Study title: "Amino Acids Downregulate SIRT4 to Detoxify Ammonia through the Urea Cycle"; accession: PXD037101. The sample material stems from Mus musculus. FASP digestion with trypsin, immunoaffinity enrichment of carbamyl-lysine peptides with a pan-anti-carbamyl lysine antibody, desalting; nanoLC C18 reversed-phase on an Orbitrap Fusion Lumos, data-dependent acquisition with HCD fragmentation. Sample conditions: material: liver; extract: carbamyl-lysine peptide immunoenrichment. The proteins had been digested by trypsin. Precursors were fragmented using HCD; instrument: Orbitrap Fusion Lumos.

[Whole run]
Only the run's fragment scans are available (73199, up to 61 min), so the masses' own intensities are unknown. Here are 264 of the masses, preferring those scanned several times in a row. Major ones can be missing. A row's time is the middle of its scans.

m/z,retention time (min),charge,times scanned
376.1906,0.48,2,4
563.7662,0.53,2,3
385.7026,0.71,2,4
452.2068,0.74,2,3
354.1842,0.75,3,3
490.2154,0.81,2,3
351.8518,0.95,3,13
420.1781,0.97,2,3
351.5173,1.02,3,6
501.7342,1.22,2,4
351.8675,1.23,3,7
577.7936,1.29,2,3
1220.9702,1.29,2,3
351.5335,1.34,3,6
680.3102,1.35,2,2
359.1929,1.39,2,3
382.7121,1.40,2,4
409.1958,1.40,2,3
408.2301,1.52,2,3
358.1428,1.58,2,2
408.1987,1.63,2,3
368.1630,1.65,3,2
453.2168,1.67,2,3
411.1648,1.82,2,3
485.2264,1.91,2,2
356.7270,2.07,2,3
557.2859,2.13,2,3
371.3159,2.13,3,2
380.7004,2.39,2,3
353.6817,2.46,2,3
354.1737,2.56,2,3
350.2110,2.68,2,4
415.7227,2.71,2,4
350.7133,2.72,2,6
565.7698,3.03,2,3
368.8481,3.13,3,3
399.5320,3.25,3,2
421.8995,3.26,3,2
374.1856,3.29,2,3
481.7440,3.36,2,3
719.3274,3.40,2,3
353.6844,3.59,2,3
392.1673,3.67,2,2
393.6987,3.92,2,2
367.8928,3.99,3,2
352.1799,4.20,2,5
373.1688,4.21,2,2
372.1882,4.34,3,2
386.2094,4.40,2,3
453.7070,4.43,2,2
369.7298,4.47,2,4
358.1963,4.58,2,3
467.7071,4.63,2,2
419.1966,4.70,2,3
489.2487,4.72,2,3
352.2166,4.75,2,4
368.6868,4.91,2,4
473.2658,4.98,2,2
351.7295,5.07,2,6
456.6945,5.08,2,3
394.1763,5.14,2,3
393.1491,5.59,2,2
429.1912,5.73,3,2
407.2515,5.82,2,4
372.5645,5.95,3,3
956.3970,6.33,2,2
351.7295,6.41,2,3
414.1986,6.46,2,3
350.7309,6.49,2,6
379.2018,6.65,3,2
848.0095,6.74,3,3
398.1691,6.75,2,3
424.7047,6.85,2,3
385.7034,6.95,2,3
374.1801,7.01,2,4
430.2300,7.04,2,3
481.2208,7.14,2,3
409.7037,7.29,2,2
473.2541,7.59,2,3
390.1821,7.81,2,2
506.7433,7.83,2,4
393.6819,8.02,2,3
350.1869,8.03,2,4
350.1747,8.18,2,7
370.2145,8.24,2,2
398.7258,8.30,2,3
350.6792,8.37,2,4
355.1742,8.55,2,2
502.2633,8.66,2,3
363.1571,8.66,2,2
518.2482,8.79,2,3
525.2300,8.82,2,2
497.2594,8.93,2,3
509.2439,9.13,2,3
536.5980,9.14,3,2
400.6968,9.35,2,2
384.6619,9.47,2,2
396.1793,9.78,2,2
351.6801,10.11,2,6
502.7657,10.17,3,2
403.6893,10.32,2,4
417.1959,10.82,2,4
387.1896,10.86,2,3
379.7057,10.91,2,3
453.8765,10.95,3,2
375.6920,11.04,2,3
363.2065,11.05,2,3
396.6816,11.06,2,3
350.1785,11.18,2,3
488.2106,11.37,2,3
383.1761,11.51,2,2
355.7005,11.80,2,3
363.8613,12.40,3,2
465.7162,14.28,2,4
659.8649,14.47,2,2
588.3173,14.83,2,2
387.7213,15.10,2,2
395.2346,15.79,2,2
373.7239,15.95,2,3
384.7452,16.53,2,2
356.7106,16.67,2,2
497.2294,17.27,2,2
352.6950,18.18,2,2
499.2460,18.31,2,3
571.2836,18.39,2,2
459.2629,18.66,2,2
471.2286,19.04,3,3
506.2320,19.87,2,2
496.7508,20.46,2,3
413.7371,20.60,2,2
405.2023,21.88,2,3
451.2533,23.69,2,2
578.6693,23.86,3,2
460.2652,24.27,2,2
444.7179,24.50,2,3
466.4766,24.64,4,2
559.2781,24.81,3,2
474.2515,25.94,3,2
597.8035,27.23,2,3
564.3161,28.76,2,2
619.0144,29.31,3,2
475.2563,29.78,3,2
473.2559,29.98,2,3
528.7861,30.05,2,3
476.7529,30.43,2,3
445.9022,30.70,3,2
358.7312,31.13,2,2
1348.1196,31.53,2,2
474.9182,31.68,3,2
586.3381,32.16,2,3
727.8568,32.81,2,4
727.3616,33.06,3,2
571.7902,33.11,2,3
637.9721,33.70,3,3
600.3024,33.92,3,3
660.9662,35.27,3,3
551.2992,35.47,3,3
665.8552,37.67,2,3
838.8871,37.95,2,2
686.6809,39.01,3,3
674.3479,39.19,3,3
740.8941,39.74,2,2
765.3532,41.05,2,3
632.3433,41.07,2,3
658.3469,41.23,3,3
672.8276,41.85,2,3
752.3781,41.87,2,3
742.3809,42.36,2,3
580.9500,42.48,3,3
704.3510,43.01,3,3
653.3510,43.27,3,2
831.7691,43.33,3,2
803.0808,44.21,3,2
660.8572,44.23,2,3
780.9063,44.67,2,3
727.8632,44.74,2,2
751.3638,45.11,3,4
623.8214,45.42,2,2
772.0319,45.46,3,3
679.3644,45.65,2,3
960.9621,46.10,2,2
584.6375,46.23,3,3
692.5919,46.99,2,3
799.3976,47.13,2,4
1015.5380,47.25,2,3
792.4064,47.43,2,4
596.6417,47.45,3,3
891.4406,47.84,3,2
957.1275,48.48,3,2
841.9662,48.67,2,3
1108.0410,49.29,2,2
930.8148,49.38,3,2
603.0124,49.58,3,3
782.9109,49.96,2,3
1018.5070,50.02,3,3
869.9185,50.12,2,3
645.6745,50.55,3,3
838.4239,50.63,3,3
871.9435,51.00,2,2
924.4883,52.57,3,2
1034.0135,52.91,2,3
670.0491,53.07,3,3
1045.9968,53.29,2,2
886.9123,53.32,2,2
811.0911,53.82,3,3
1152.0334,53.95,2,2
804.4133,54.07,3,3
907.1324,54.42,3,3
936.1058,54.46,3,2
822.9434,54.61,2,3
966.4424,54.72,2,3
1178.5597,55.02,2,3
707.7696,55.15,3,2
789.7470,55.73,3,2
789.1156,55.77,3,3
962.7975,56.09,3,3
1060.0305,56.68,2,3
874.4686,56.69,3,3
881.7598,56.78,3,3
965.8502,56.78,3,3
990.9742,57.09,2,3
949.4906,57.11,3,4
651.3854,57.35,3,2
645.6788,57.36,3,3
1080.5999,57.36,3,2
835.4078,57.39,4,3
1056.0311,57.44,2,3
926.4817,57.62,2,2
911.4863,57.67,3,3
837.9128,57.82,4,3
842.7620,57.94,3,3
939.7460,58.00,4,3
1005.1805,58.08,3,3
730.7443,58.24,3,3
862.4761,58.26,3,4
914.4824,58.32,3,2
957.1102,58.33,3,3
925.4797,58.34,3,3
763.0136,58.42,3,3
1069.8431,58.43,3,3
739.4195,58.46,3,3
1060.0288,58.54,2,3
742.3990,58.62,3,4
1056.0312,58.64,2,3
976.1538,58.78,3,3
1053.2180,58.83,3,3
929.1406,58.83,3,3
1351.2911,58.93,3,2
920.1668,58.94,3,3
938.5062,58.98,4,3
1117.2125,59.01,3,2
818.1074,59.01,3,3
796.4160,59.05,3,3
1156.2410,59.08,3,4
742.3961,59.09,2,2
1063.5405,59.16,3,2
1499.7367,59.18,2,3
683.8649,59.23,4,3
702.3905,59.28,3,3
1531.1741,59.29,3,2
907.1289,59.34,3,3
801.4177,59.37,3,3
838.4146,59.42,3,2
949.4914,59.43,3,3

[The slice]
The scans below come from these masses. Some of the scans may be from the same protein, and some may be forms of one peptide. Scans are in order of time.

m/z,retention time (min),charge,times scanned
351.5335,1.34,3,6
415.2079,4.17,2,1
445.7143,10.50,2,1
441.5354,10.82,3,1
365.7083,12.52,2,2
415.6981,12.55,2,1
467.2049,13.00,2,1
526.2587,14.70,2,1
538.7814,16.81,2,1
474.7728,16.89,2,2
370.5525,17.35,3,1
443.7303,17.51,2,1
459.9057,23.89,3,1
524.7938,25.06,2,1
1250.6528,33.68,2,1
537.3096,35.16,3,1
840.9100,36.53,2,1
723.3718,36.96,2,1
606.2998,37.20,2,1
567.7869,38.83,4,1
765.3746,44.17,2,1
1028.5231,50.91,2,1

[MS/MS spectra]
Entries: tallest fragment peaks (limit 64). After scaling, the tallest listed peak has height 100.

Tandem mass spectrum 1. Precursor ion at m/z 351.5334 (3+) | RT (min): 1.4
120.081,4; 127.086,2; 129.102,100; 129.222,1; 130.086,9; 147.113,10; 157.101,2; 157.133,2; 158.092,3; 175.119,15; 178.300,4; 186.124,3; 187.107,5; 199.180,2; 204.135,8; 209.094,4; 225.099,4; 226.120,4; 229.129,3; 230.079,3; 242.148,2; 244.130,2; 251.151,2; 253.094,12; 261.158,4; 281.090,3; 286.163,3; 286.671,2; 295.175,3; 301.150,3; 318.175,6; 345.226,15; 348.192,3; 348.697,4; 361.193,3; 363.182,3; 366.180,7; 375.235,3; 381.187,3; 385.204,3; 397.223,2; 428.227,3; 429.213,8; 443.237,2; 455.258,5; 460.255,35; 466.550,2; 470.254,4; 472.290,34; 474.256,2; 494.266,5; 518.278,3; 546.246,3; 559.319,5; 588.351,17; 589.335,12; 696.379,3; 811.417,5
Putative IDs: {"IKDHLQNGK": "secure, 99%"}
Peak assignments: y1-H2O 129.102, y1-NH3 130.086, y1 147.113, y2-H2O 186.124, y2-NH3 187.107, y2 204.135, b5-H2O^2+ 295.175, y3-NH3 301.150, y3 318.175, y6^2+ 348.697, internal DHL 366.180, internal KDH 381.187, y4-H2O 428.227, y4-NH3 429.213, y8^2+ 470.254, b4 494.266, y5 559.319, b5-H2O 589.335, y6 696.379, y7 811.417

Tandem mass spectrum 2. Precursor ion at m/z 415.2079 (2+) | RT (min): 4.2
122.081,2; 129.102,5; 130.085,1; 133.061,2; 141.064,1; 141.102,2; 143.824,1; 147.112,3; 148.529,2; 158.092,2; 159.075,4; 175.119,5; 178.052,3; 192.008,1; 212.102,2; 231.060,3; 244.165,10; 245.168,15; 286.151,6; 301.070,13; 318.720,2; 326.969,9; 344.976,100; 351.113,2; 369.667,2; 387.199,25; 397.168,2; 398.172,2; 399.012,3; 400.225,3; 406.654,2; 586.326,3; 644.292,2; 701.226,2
Putative IDs: unknown

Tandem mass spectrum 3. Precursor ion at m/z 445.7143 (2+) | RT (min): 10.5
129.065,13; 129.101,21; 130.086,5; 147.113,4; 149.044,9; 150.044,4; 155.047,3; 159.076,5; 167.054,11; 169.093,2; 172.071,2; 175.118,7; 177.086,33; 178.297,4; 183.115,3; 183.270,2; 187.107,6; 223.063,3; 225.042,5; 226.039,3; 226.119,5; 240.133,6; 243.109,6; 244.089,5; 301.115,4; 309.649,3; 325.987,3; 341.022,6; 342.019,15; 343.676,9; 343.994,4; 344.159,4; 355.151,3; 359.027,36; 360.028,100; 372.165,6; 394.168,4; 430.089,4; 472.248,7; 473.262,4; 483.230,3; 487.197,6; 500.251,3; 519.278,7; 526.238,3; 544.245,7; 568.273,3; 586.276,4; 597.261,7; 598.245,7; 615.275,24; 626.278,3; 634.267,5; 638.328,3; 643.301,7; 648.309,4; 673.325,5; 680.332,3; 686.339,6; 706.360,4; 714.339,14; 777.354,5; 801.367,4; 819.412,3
Putative IDs: {"AGNEKDVSA": "secure, 99%"}
Peak assignments: b2 129.065, y2-H2O 159.076, y2 177.086, b3 243.109, internal GNE 301.115, a5 472.248, b5 500.251, y5 519.278, b6-H2O 597.261, b6-NH3 598.245, b6 615.275, y6 648.309, b7 714.339, b8 801.367

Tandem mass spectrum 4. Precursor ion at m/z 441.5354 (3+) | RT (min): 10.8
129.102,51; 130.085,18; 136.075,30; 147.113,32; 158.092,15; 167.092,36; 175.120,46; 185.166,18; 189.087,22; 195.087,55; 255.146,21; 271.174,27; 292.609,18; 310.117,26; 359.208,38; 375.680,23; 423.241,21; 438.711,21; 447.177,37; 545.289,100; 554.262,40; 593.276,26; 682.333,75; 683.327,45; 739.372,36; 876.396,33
Putative IDs: {"HGHDHGHWSPR": "secure, 99%"}
Peak assignments: y1-NH3 158.092, a2 167.092, y1 175.120, b2 195.087, y2-NH3 255.146, internal GHD 310.117, y3 359.208, y7^2+ 438.711, b4 447.177, y4 545.289, y10^2+ 593.276, y5 682.333, y6 739.372

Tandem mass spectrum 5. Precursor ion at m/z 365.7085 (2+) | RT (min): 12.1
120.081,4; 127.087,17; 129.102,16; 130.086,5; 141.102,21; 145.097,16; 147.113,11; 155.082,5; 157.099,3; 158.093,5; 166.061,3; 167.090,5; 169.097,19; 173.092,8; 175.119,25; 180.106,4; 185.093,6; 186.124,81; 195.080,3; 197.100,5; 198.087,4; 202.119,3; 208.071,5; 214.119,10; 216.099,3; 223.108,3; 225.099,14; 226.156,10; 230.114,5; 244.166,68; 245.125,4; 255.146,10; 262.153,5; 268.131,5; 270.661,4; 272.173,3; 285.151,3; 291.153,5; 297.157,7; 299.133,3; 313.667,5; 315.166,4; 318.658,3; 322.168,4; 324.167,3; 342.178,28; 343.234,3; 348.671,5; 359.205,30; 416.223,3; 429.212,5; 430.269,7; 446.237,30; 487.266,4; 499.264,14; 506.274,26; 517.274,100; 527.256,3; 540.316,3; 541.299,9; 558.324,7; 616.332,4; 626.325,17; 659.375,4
Putative IDs: {"ATQSVPK": "secure, 99%"}
Peak assignments: y1-H2O 129.102, y1-NH3 130.086, a2 145.097, y1 147.113, b2-H2O 155.082, b2 173.092, y2-H2O 226.156, y2 244.166, y5-H2O^2+ 270.661, y3 343.234, y4 430.269, y5-H2O 540.316, y5-NH3 541.299, y5 558.324, y6 659.375

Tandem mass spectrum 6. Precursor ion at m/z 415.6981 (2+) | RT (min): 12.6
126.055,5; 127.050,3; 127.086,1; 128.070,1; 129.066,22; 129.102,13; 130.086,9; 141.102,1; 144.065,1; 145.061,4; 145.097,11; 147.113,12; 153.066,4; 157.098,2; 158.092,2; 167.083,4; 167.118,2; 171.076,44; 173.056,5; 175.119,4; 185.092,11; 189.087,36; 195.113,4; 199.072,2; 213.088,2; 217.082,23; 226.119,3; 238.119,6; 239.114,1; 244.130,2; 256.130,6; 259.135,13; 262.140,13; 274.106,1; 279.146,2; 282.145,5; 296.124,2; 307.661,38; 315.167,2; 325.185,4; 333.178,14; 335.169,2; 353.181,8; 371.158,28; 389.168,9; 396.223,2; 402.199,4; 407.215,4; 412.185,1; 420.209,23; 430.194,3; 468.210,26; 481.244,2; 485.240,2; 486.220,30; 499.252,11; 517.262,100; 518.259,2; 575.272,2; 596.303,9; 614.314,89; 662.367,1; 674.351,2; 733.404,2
Putative IDs: {"TDPPSADK": "secure, 99%"}
Peak assignments: y1-H2O 129.102, y1-NH3 130.086, y1 147.113, internal PS-CO 157.098, internal PS-H2O 167.083, internal PP-CO 167.118, internal PS 185.092, a2 189.087, internal PP 195.113, b2-H2O 199.072, internal DP 213.088, b2 217.082, internal PSA-H2O 238.119, y2-H2O 244.130, internal PSA 256.130, y5^2+ 259.135, y2 262.140, internal SAD 274.106, internal PPS 282.145, b3-H2O 296.124, y6^2+ 307.661, y3-H2O 315.167, y3 333.178, internal PPSA 353.181, internal PSAD 371.158, y4-H2O 402.199, y4 420.209, internal PPSAD 468.210, y5-H2O 499.252, y5 517.262, y6-H2O 596.303, y6 614.314

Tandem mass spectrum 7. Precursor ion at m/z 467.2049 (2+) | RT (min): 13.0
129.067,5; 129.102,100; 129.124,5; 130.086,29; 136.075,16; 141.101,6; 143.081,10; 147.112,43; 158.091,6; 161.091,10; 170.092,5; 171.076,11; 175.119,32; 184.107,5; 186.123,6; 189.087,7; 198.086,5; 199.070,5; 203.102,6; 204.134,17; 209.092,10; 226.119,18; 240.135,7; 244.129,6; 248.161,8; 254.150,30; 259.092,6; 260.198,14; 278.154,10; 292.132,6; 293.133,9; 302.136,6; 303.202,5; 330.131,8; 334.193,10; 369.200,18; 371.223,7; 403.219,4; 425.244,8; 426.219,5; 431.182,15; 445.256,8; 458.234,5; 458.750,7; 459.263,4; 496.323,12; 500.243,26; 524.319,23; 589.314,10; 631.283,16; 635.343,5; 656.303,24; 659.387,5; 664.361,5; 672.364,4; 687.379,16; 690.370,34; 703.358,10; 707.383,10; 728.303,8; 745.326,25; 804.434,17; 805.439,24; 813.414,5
Putative IDs: {"STNMMGHR": "secure, 99%"}
Peak assignments: y1-NH3 158.091, a2 161.091, b2-H2O 171.076, y1 175.119, b2 189.087, y3 369.200, y4 500.243, y5 631.283, y6-NH3 728.303, y6 745.326

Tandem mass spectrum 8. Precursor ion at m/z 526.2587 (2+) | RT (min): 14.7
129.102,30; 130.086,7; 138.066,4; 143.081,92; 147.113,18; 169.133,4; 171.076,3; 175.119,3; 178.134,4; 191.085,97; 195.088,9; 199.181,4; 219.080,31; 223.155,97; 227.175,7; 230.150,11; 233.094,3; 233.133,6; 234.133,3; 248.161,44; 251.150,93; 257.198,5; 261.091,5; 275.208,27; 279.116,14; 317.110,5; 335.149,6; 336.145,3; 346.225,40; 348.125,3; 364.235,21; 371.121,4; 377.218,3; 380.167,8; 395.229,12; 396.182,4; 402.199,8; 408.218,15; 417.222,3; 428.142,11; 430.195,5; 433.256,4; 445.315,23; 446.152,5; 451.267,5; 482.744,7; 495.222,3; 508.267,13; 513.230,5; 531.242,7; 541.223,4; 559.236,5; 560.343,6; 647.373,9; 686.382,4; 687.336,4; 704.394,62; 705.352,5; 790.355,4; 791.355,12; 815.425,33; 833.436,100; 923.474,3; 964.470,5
Putative IDs: {"SMEGSDGIKK": "secure, 99%"}
Peak assignments: y1-H2O 129.102, y1-NH3 130.086, y1 147.113, a2 191.085, b2 219.080, internal ME-CO 233.094, y2-H2O 257.198, internal ME 261.091, y2 275.208, internal GSDG 317.110, b3 348.125, y8-H2O^2+ 408.218, y8^2+ 417.222, y4 445.315, y9^2+ 482.744, y5 560.343, y6 647.373, y7-H2O 686.382, y7 704.394, y8-H2O 815.425, y8 833.436, y9 964.470

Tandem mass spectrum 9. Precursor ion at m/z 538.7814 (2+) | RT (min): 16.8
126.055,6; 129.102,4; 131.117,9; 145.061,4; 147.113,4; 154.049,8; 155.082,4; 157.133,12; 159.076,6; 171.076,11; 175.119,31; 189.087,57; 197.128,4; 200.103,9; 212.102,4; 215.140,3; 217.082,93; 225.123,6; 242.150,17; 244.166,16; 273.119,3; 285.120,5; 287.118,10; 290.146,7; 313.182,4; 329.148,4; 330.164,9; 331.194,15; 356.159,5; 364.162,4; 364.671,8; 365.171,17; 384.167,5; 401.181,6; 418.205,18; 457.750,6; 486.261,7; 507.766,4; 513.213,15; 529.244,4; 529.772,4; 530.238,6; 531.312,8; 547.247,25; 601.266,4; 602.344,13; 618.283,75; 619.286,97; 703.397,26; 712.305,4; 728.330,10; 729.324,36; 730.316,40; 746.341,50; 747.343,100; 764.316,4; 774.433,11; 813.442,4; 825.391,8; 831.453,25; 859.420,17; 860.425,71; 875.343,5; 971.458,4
Putative IDs: {"SGTGATATVSPK": "probable, 90%"}
Peak assignments: y1-H2O 129.102, b2 145.061, y1 147.113, y2 244.166, b4-H2O 285.120, y3-H2O 313.182, y3 331.194, b5-H2O 356.159, y10-H2O^2+ 457.750, y11-H2O^2+ 486.261, p-H2O^2+ 529.772, y5 531.312, y6 602.344, y7 703.397, y8 774.433, y9-H2O 813.442, y9 831.453
Probably mixed in: SEIQAEQDR (2+), giving y1 175.119, b2 217.082, y2 290.146, b3 330.164, y3 418.205, y4 547.247, y5 618.283, y6 746.341, y7 859.420

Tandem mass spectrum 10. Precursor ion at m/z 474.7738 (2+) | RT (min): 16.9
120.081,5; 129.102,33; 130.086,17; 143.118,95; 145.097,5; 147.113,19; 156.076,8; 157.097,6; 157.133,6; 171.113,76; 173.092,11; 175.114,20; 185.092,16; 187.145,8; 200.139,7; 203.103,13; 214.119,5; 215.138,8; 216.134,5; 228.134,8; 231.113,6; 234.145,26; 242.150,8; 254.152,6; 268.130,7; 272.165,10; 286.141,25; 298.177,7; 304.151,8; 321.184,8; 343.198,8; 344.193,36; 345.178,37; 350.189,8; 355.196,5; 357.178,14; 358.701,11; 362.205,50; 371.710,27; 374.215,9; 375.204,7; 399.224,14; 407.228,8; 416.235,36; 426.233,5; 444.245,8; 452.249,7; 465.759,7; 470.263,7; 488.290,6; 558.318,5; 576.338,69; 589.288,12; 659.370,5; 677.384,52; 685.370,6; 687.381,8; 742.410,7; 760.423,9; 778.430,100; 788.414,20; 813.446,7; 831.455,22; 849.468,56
Putative IDs: {"VATTTIQSK": "secure, 99%"}
Peak assignments: y1-H2O 129.102, y1-NH3 130.086, a2 143.118, internal AT-CO 145.097, y1 147.113, b2 171.113, internal AT 173.092, internal TT-H2O 185.092, internal TI-CO 187.145, internal TT 203.103, internal TI 215.138, y2-H2O 216.134, y2 234.145, internal IQ 242.150, b3-H2O 254.152, b3 272.165, internal TTT-H2O 286.141, internal TTT 304.151, internal TIQ 343.198, y3-H2O 344.193, y3-NH3 345.178, b4-H2O 355.196, y3 362.205, y8-H2O^2+ 416.235, internal TTIQ 444.245, y5-H2O 558.318, y5 576.338, y6-H2O 659.370, y6 677.384, y7-H2O 760.423, y7 778.430, y8-H2O 831.455, y8 849.468

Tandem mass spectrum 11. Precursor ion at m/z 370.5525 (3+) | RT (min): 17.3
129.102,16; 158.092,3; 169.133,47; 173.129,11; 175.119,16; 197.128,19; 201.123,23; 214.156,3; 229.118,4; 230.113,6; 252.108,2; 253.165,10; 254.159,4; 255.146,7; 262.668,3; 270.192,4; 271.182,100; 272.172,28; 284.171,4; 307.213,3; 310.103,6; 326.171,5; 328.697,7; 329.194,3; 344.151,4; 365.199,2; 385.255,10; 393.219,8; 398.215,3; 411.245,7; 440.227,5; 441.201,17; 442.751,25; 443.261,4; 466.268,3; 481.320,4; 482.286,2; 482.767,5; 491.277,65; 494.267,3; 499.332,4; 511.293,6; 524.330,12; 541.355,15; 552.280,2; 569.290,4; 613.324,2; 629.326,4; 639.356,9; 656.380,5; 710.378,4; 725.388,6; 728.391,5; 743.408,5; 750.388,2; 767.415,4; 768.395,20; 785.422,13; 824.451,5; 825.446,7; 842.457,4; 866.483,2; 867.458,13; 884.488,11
Putative IDs: {"KPVEDLRPR": "secure, 99%"}
Peak assignments: y1-NH3 158.092, internal PV-CO 169.133, y1 175.119, internal PV 197.128, internal VE-CO 201.123, internal VE 229.118, y2-H2O 254.159, y2-NH3 255.146, y4-NH3^2+ 262.668, internal LR 270.192, y4^2+ 271.182, y2 272.172, b3-H2O 307.213, internal PVE 326.171, y5^2+ 328.697, y6^2+ 393.219, y3-NH3 411.245, internal PVED 441.201, y7^2+ 442.751, y8-NH3^2+ 482.767, y8^2+ 491.277, y4-NH3 524.330, y4 541.355, b5 569.290, y5-NH3 639.356, y5 656.380, internal PVEDLR 710.378, y6-H2O 767.415, y6-NH3 768.395, y6 785.422, y7-H2O 866.483, y7-NH3 867.458, y7 884.488

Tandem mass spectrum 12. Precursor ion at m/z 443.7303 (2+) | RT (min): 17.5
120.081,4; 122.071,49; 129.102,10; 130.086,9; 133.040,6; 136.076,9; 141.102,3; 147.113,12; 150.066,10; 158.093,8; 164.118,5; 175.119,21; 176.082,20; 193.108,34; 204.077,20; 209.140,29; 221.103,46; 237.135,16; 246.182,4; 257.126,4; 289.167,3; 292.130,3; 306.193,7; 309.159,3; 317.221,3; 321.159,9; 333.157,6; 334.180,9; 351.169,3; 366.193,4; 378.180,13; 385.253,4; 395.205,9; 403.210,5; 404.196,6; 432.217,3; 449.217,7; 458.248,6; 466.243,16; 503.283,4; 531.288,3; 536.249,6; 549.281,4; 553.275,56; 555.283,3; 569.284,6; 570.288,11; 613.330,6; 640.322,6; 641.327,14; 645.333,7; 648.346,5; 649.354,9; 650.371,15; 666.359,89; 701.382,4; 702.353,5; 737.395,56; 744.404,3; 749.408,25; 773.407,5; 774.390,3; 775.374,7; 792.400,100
Putative IDs: {"HT(-18.01)LSSGFR": "probable, 90%"}
Peak assignments: imm F 120.081, y1-NH3 158.093, y1 175.119, a2 193.108, b2 221.103, internal SGF 292.130, a3 306.193, y7-H2O^2+ 366.193, b4-H2O 403.210, y4-NH3 449.217, y4 466.243, y5-NH3 536.249, y5 553.275, y6-H2O 648.346, y6 666.359

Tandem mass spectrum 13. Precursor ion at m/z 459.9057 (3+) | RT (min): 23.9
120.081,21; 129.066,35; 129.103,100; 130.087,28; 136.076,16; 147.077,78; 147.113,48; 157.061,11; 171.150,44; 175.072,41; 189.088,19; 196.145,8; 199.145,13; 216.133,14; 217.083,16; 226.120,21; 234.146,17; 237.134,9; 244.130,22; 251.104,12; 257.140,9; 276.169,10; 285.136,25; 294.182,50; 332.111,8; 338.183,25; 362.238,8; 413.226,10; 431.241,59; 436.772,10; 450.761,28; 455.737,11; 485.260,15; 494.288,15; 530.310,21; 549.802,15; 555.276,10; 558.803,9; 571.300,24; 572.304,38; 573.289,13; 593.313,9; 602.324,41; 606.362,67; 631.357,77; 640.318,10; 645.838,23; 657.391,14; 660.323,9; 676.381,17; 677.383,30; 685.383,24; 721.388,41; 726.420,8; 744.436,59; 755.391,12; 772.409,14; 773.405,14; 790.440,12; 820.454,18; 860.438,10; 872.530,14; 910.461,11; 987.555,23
Putative IDs: {"SSSEDKITVHFK": "secure, 99%"}
Peak assignments: imm F 120.081, y1-H2O 129.103, y1-NH3 130.087, a2 147.077, y1 147.113, b2-H2O 157.061, b2 175.072, internal SE-CO 189.088, internal DK-CO 216.133, internal SE 217.083, internal VH 237.134, internal DK 244.130, internal HF-CO 257.140, y2-H2O 276.169, internal HF 285.136, y2 294.182, internal SED 332.111, internal TVH 338.183, y3 431.241, y7^2+ 436.772, y8^2+ 494.288, y4 530.310, y9-H2O^2+ 549.802, y9^2+ 558.803, y10-H2O^2+ 593.313, y10^2+ 602.324, y5 631.357, y11^2+ 645.838, y6 744.436, y7 872.530, y8 987.555
Probably mixed in: VVDPFSKK (2+), giving b2 199.145, y3 362.238, y5 606.362, y6 721.388, y7 820.454

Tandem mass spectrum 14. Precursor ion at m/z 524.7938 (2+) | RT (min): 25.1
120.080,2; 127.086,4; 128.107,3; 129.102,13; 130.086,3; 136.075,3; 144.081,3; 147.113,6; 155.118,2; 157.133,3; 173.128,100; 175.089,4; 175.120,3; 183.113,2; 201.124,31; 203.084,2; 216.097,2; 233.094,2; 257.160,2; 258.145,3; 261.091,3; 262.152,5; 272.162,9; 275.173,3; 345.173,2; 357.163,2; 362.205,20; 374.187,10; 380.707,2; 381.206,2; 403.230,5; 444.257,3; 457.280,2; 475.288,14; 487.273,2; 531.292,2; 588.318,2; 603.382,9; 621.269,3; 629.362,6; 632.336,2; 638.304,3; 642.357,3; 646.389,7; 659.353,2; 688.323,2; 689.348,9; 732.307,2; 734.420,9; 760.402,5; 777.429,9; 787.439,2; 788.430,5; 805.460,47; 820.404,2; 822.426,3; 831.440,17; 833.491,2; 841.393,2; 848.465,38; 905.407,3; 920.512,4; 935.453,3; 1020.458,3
Putative IDs: {"TVAMK(+43.01)ISQK": "probable, 90%"}
Peak assignments: y1-H2O 129.102, y1-NH3 130.086, y1 147.113, a2 173.128, internal AM-CO 175.089, b2-H2O 183.113, b2 201.124, internal AM 203.084, internal SQ 216.097, y2-H2O 257.160, y2-NH3 258.145, b3 272.162, y2 275.173, y3-NH3 345.173, y3 362.205, internal AMK(+43.01) 374.187, y6-NH3^2+ 380.707, y4-H2O 457.280, y4 475.288, internal AMK(+43.01)I 487.273, y5-NH3 629.362, y5 646.389, y6-NH3 760.402, y6 777.429, y7-NH3 831.440, y7 848.465

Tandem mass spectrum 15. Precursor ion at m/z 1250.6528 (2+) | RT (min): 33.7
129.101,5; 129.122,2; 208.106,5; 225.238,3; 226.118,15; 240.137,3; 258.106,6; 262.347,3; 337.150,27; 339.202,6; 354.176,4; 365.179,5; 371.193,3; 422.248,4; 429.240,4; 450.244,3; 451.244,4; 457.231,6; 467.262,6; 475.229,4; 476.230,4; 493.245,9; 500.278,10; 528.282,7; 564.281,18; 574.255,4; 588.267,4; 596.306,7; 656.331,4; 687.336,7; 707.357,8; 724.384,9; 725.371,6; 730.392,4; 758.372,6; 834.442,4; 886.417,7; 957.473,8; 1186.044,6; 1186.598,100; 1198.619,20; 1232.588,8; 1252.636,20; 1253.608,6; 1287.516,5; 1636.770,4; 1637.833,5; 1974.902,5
Putative IDs: unknown

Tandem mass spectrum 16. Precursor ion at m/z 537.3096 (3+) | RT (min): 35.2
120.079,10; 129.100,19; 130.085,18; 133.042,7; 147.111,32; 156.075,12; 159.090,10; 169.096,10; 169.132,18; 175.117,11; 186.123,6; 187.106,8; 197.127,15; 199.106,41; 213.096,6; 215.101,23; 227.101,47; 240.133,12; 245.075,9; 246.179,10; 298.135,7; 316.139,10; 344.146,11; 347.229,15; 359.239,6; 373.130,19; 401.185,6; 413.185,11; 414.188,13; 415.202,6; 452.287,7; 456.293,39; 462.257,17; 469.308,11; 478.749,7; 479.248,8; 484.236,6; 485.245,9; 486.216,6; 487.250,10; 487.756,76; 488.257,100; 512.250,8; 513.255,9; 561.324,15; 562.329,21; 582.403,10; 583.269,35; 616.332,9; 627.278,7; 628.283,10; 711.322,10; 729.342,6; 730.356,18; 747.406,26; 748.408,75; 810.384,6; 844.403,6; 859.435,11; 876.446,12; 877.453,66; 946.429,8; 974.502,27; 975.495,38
Putative IDs: {"AK(+57.02)LVILANNC(+57.02)PALR": "outside chance, 35%"}
Peak assignments: b2-H2O^2+ 120.079, imm C(cam) 133.042, y1 175.117, b2-NH3 240.133, y3 359.239, y7-NH3^2+ 414.188, b4-NH3 452.287, y4 456.293, b4 469.308, b5 582.403, y5 616.332, y6 730.356, y7 844.403

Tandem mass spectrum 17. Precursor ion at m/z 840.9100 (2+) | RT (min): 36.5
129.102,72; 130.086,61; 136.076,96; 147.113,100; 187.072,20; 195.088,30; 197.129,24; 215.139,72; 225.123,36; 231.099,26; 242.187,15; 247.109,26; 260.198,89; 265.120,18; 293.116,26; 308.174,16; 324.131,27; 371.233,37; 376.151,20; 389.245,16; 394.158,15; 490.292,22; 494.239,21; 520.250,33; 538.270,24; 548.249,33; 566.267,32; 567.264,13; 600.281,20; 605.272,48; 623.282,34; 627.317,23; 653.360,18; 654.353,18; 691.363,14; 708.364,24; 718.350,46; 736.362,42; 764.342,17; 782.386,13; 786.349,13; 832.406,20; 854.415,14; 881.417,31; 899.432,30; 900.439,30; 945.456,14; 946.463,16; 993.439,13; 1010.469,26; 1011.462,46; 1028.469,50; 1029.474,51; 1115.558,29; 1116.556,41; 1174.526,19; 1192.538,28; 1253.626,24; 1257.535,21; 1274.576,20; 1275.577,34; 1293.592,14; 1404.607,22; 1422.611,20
Putative IDs: {"ELGEHGLYEYTELK": "secure, 99%"}
Peak assignments: y1-H2O 129.102, y1-NH3 130.086, imm Y 136.076, y1 147.113, internal GE 187.072, internal HG 195.088, a2 215.139, b2-H2O 225.123, internal TE 231.099, y2-H2O 242.187, internal YT-H2O 247.109, y2 260.198, internal YT 265.120, internal YE 293.116, internal HGL 308.174, internal GEH 324.131, y3-H2O 371.233, y3 389.245, y4 490.292, b5-H2O 548.249, b5 566.267, b6-H2O 605.272, b6 623.282, y5 653.360, b7-H2O 718.350, b7 736.362, y6 782.386, p-NH3^2+ 832.406, b8-H2O 881.417, b8 899.432, b8 M+1 900.439, y7 945.456, y7 M+1 946.463, b9-H2O 1010.469, b9 1028.469, b9 M+1 1029.474, y9 1115.558, b11-H2O 1274.576

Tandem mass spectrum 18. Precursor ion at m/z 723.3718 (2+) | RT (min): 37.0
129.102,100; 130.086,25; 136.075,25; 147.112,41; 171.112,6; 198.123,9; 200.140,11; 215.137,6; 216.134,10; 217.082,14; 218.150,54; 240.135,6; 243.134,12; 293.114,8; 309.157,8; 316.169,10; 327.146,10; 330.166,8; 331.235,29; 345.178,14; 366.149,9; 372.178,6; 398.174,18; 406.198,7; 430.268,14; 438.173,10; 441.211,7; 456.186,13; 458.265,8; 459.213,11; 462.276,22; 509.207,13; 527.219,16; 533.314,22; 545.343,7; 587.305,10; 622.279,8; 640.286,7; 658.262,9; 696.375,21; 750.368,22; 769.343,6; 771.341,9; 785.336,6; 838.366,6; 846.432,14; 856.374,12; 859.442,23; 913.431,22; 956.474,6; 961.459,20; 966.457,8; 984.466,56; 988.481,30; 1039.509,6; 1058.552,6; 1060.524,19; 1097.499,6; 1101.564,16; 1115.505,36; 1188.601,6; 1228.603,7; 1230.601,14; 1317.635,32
Putative IDs: {"KSEIEYYAMLAK": "secure, 99%"}
Peak assignments: y1-H2O 129.102, y1-NH3 130.086, imm Y 136.075, y1 147.112, b2-H2O 198.123, y2-H2O 200.140, internal EI-CO 215.137, b2 216.134, internal SE 217.082, y2 218.150, internal EI 243.134, internal EY 293.114, internal AML 316.169, internal SEI 330.166, y3 331.235, b3 345.178, internal YAM 366.149, internal EIE 372.178, internal YYA 398.174, internal IEY 406.198, a4 430.268, b4 458.265, y4 462.276, y5 533.314, b5 587.305, y6 696.375, b6 750.368, y7 859.442, b7 913.431, a8 956.474, b8-H2O 966.457, b8 984.466, y8 988.481, b9-H2O 1097.499, y9 1101.564, b9 1115.505, b10 1228.603, y10 1230.601, y11 1317.635

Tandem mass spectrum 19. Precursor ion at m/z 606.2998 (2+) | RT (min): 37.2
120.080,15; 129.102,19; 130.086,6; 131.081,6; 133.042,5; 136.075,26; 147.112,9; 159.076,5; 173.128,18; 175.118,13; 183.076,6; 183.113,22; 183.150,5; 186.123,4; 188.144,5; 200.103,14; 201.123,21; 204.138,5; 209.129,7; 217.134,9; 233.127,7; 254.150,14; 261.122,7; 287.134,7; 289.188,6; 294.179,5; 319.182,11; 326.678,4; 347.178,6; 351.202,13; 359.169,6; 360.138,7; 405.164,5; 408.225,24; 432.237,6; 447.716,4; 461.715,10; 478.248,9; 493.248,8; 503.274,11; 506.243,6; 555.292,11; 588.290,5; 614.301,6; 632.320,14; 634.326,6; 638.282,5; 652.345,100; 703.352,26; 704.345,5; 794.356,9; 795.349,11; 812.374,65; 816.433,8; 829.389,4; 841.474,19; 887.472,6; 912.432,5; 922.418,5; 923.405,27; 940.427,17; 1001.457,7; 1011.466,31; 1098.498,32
Putative IDs: {"LSAQC(+57.02)PFGGFK": "secure, 99%"}
Peak assignments: imm F 120.080, y1-H2O 129.102, y1-NH3 130.086, internal SA-CO 131.081, imm C(cam) 133.042, y1 147.112, internal SA 159.076, a2 173.128, b2-H2O 183.113, internal AQ 200.103, b2 201.123, b3-H2O 254.150, internal SAQ 287.134, y2 294.179, y6^2+ 326.678, y3 351.202, internal PFGG 359.169, y4 408.225, y9^2+ 506.243, y5 555.292, y6 652.345, y7-NH3 795.349, y7 812.374, y8-NH3 923.405, y8 940.427, y9 1011.466, y10 1098.498

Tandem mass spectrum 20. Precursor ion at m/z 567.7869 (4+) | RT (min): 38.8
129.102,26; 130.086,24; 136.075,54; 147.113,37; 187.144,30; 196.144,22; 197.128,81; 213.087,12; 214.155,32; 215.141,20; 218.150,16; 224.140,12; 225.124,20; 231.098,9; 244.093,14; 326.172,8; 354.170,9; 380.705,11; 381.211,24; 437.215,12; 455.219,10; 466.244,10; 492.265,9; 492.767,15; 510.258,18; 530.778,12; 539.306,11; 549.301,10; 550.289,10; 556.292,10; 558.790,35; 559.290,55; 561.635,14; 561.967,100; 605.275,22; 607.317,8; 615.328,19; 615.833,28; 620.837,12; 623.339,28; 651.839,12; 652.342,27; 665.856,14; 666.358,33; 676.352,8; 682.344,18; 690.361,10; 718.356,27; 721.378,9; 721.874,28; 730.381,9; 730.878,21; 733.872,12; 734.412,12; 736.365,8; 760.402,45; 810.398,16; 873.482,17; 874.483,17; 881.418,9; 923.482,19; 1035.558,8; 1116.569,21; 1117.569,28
Putative IDs: {"ELGEHGLYEYTELK(+57.02)TVAMK": "uncertain, 40%"}
Peak assignments: y1-H2O 129.102, y1-NH3 130.086, imm Y 136.075, y1 147.113, a2 215.141, b2-H2O 225.124, internal LGEH 437.215, y9^2+ 539.306, y5 549.301, b6-H2O 605.275, y10^2+ 620.837, y11-H2O^2+ 676.352, b7-H2O 718.356, y6 734.412, b7 736.365, b8-H2O 881.418

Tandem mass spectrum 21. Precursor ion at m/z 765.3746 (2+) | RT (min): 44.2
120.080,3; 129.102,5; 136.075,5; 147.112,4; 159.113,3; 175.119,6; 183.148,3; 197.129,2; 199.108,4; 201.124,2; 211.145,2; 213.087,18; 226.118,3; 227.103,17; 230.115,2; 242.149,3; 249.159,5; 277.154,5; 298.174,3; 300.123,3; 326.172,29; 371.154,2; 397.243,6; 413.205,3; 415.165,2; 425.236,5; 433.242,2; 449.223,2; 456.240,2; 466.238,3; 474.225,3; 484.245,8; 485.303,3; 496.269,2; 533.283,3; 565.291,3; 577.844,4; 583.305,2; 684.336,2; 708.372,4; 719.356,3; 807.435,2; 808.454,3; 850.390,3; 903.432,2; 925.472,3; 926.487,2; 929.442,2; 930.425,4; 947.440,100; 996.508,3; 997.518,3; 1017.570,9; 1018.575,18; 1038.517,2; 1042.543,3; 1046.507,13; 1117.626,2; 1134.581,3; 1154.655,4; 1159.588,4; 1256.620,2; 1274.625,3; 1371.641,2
Putative IDs: {"ASPDLVPMGEWTAR": "secure, 99%"}
Peak assignments: y1 175.119, internal VP 197.129, internal PD 213.087, internal PDL 326.172, b4 371.154, internal SPDL 413.205, internal PMGE 415.165, b5-H2O 466.238, y8^2+ 474.225, b5 484.245, y4 533.283, b6-H2O 565.291, b6 583.305, y6 719.356, y7 850.390, y8-H2O 929.442, y8-NH3 930.425, y8 947.440, y9 1046.507, y10 1159.588, y11-H2O 1256.620, y11 1274.625

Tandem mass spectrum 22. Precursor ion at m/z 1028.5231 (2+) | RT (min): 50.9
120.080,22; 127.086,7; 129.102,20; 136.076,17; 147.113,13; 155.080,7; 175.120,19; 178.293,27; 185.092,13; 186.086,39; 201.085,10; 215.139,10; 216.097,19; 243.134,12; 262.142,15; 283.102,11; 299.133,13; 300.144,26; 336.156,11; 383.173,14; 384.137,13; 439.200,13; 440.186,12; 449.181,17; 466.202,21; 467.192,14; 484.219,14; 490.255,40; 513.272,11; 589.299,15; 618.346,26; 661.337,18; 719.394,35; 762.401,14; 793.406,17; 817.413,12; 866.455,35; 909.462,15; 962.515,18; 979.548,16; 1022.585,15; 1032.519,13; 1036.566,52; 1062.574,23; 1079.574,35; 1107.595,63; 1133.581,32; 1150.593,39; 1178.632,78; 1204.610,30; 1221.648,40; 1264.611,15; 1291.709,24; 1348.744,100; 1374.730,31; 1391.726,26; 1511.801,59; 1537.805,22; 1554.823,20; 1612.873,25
Putative IDs: unassigned

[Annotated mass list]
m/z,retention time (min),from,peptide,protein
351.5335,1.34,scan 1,IKDHLQNGK,Ddx21
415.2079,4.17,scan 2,unknown,-
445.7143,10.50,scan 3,AGNEKDVSA,Cdc37
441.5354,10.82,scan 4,HGHDHGHWSPR,Kng1
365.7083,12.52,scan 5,ATQSVPK,Grpel1
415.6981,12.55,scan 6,TDPPSADK,Grpel1
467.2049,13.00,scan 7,STNMMGHR,Sec62
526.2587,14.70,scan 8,SMEGSDGIKK,Dtx3l
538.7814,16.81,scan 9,SGTGATATVSPK,Setd3
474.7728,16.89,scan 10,VATTTIQSK,Itih2
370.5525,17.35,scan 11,KPVEDLRPR,Dtx3l
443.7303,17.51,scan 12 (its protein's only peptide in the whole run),HT(-18.01)LSSGFR,Rpl32-ps (rests on one peptide)
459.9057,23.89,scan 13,SSSEDKITVHFK,Fdx1
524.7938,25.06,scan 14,TVAMK(+43.01)ISQK,Aldh1a1
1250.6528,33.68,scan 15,unknown,-
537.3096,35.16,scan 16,AK(+57.02)LVILANNC(+57.02)PALR (only a guess),"Rpl30, if the peptide is right"
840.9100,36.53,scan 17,ELGEHGLYEYTELK,Aldh1a1 (or a close relative)
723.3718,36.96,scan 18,KSEIEYYAMLAK,Rpl30
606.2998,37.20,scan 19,LSAQC(+57.02)PFGGFK,Aldh1a1
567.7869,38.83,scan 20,ELGEHGLYEYTELK(+57.02)TVAMK (only a guess),"Aldh1a1, if the peptide is right"
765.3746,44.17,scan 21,ASPDLVPMGEWTAR,Ap2a1
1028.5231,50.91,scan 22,unknown,-

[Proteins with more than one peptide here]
- Scans 5 and 6: 2 peptides of GrpE protein homolog 1, mitochondrial (Grpel1, Q99LP6). These scans cover residues 51-58 and 121-127 of its 217 residues.
- Scans 8 and 11: 2 peptides of E3 ubiquitin-protein ligase DTX3L (Dtx3l, Q3UIR3). These scans cover residues 90-98 and 177-186 of its 748 residues.
- Scans 14, 17 and 19: 3 peptides of Aldehyde dehydrogenase 1A1 (Aldh1a1, P24549). These scans cover residues 460-470 and 477-499 of its 501 residues. 1 of the peptides could also come from a close relative. Scan 20 may belong here too.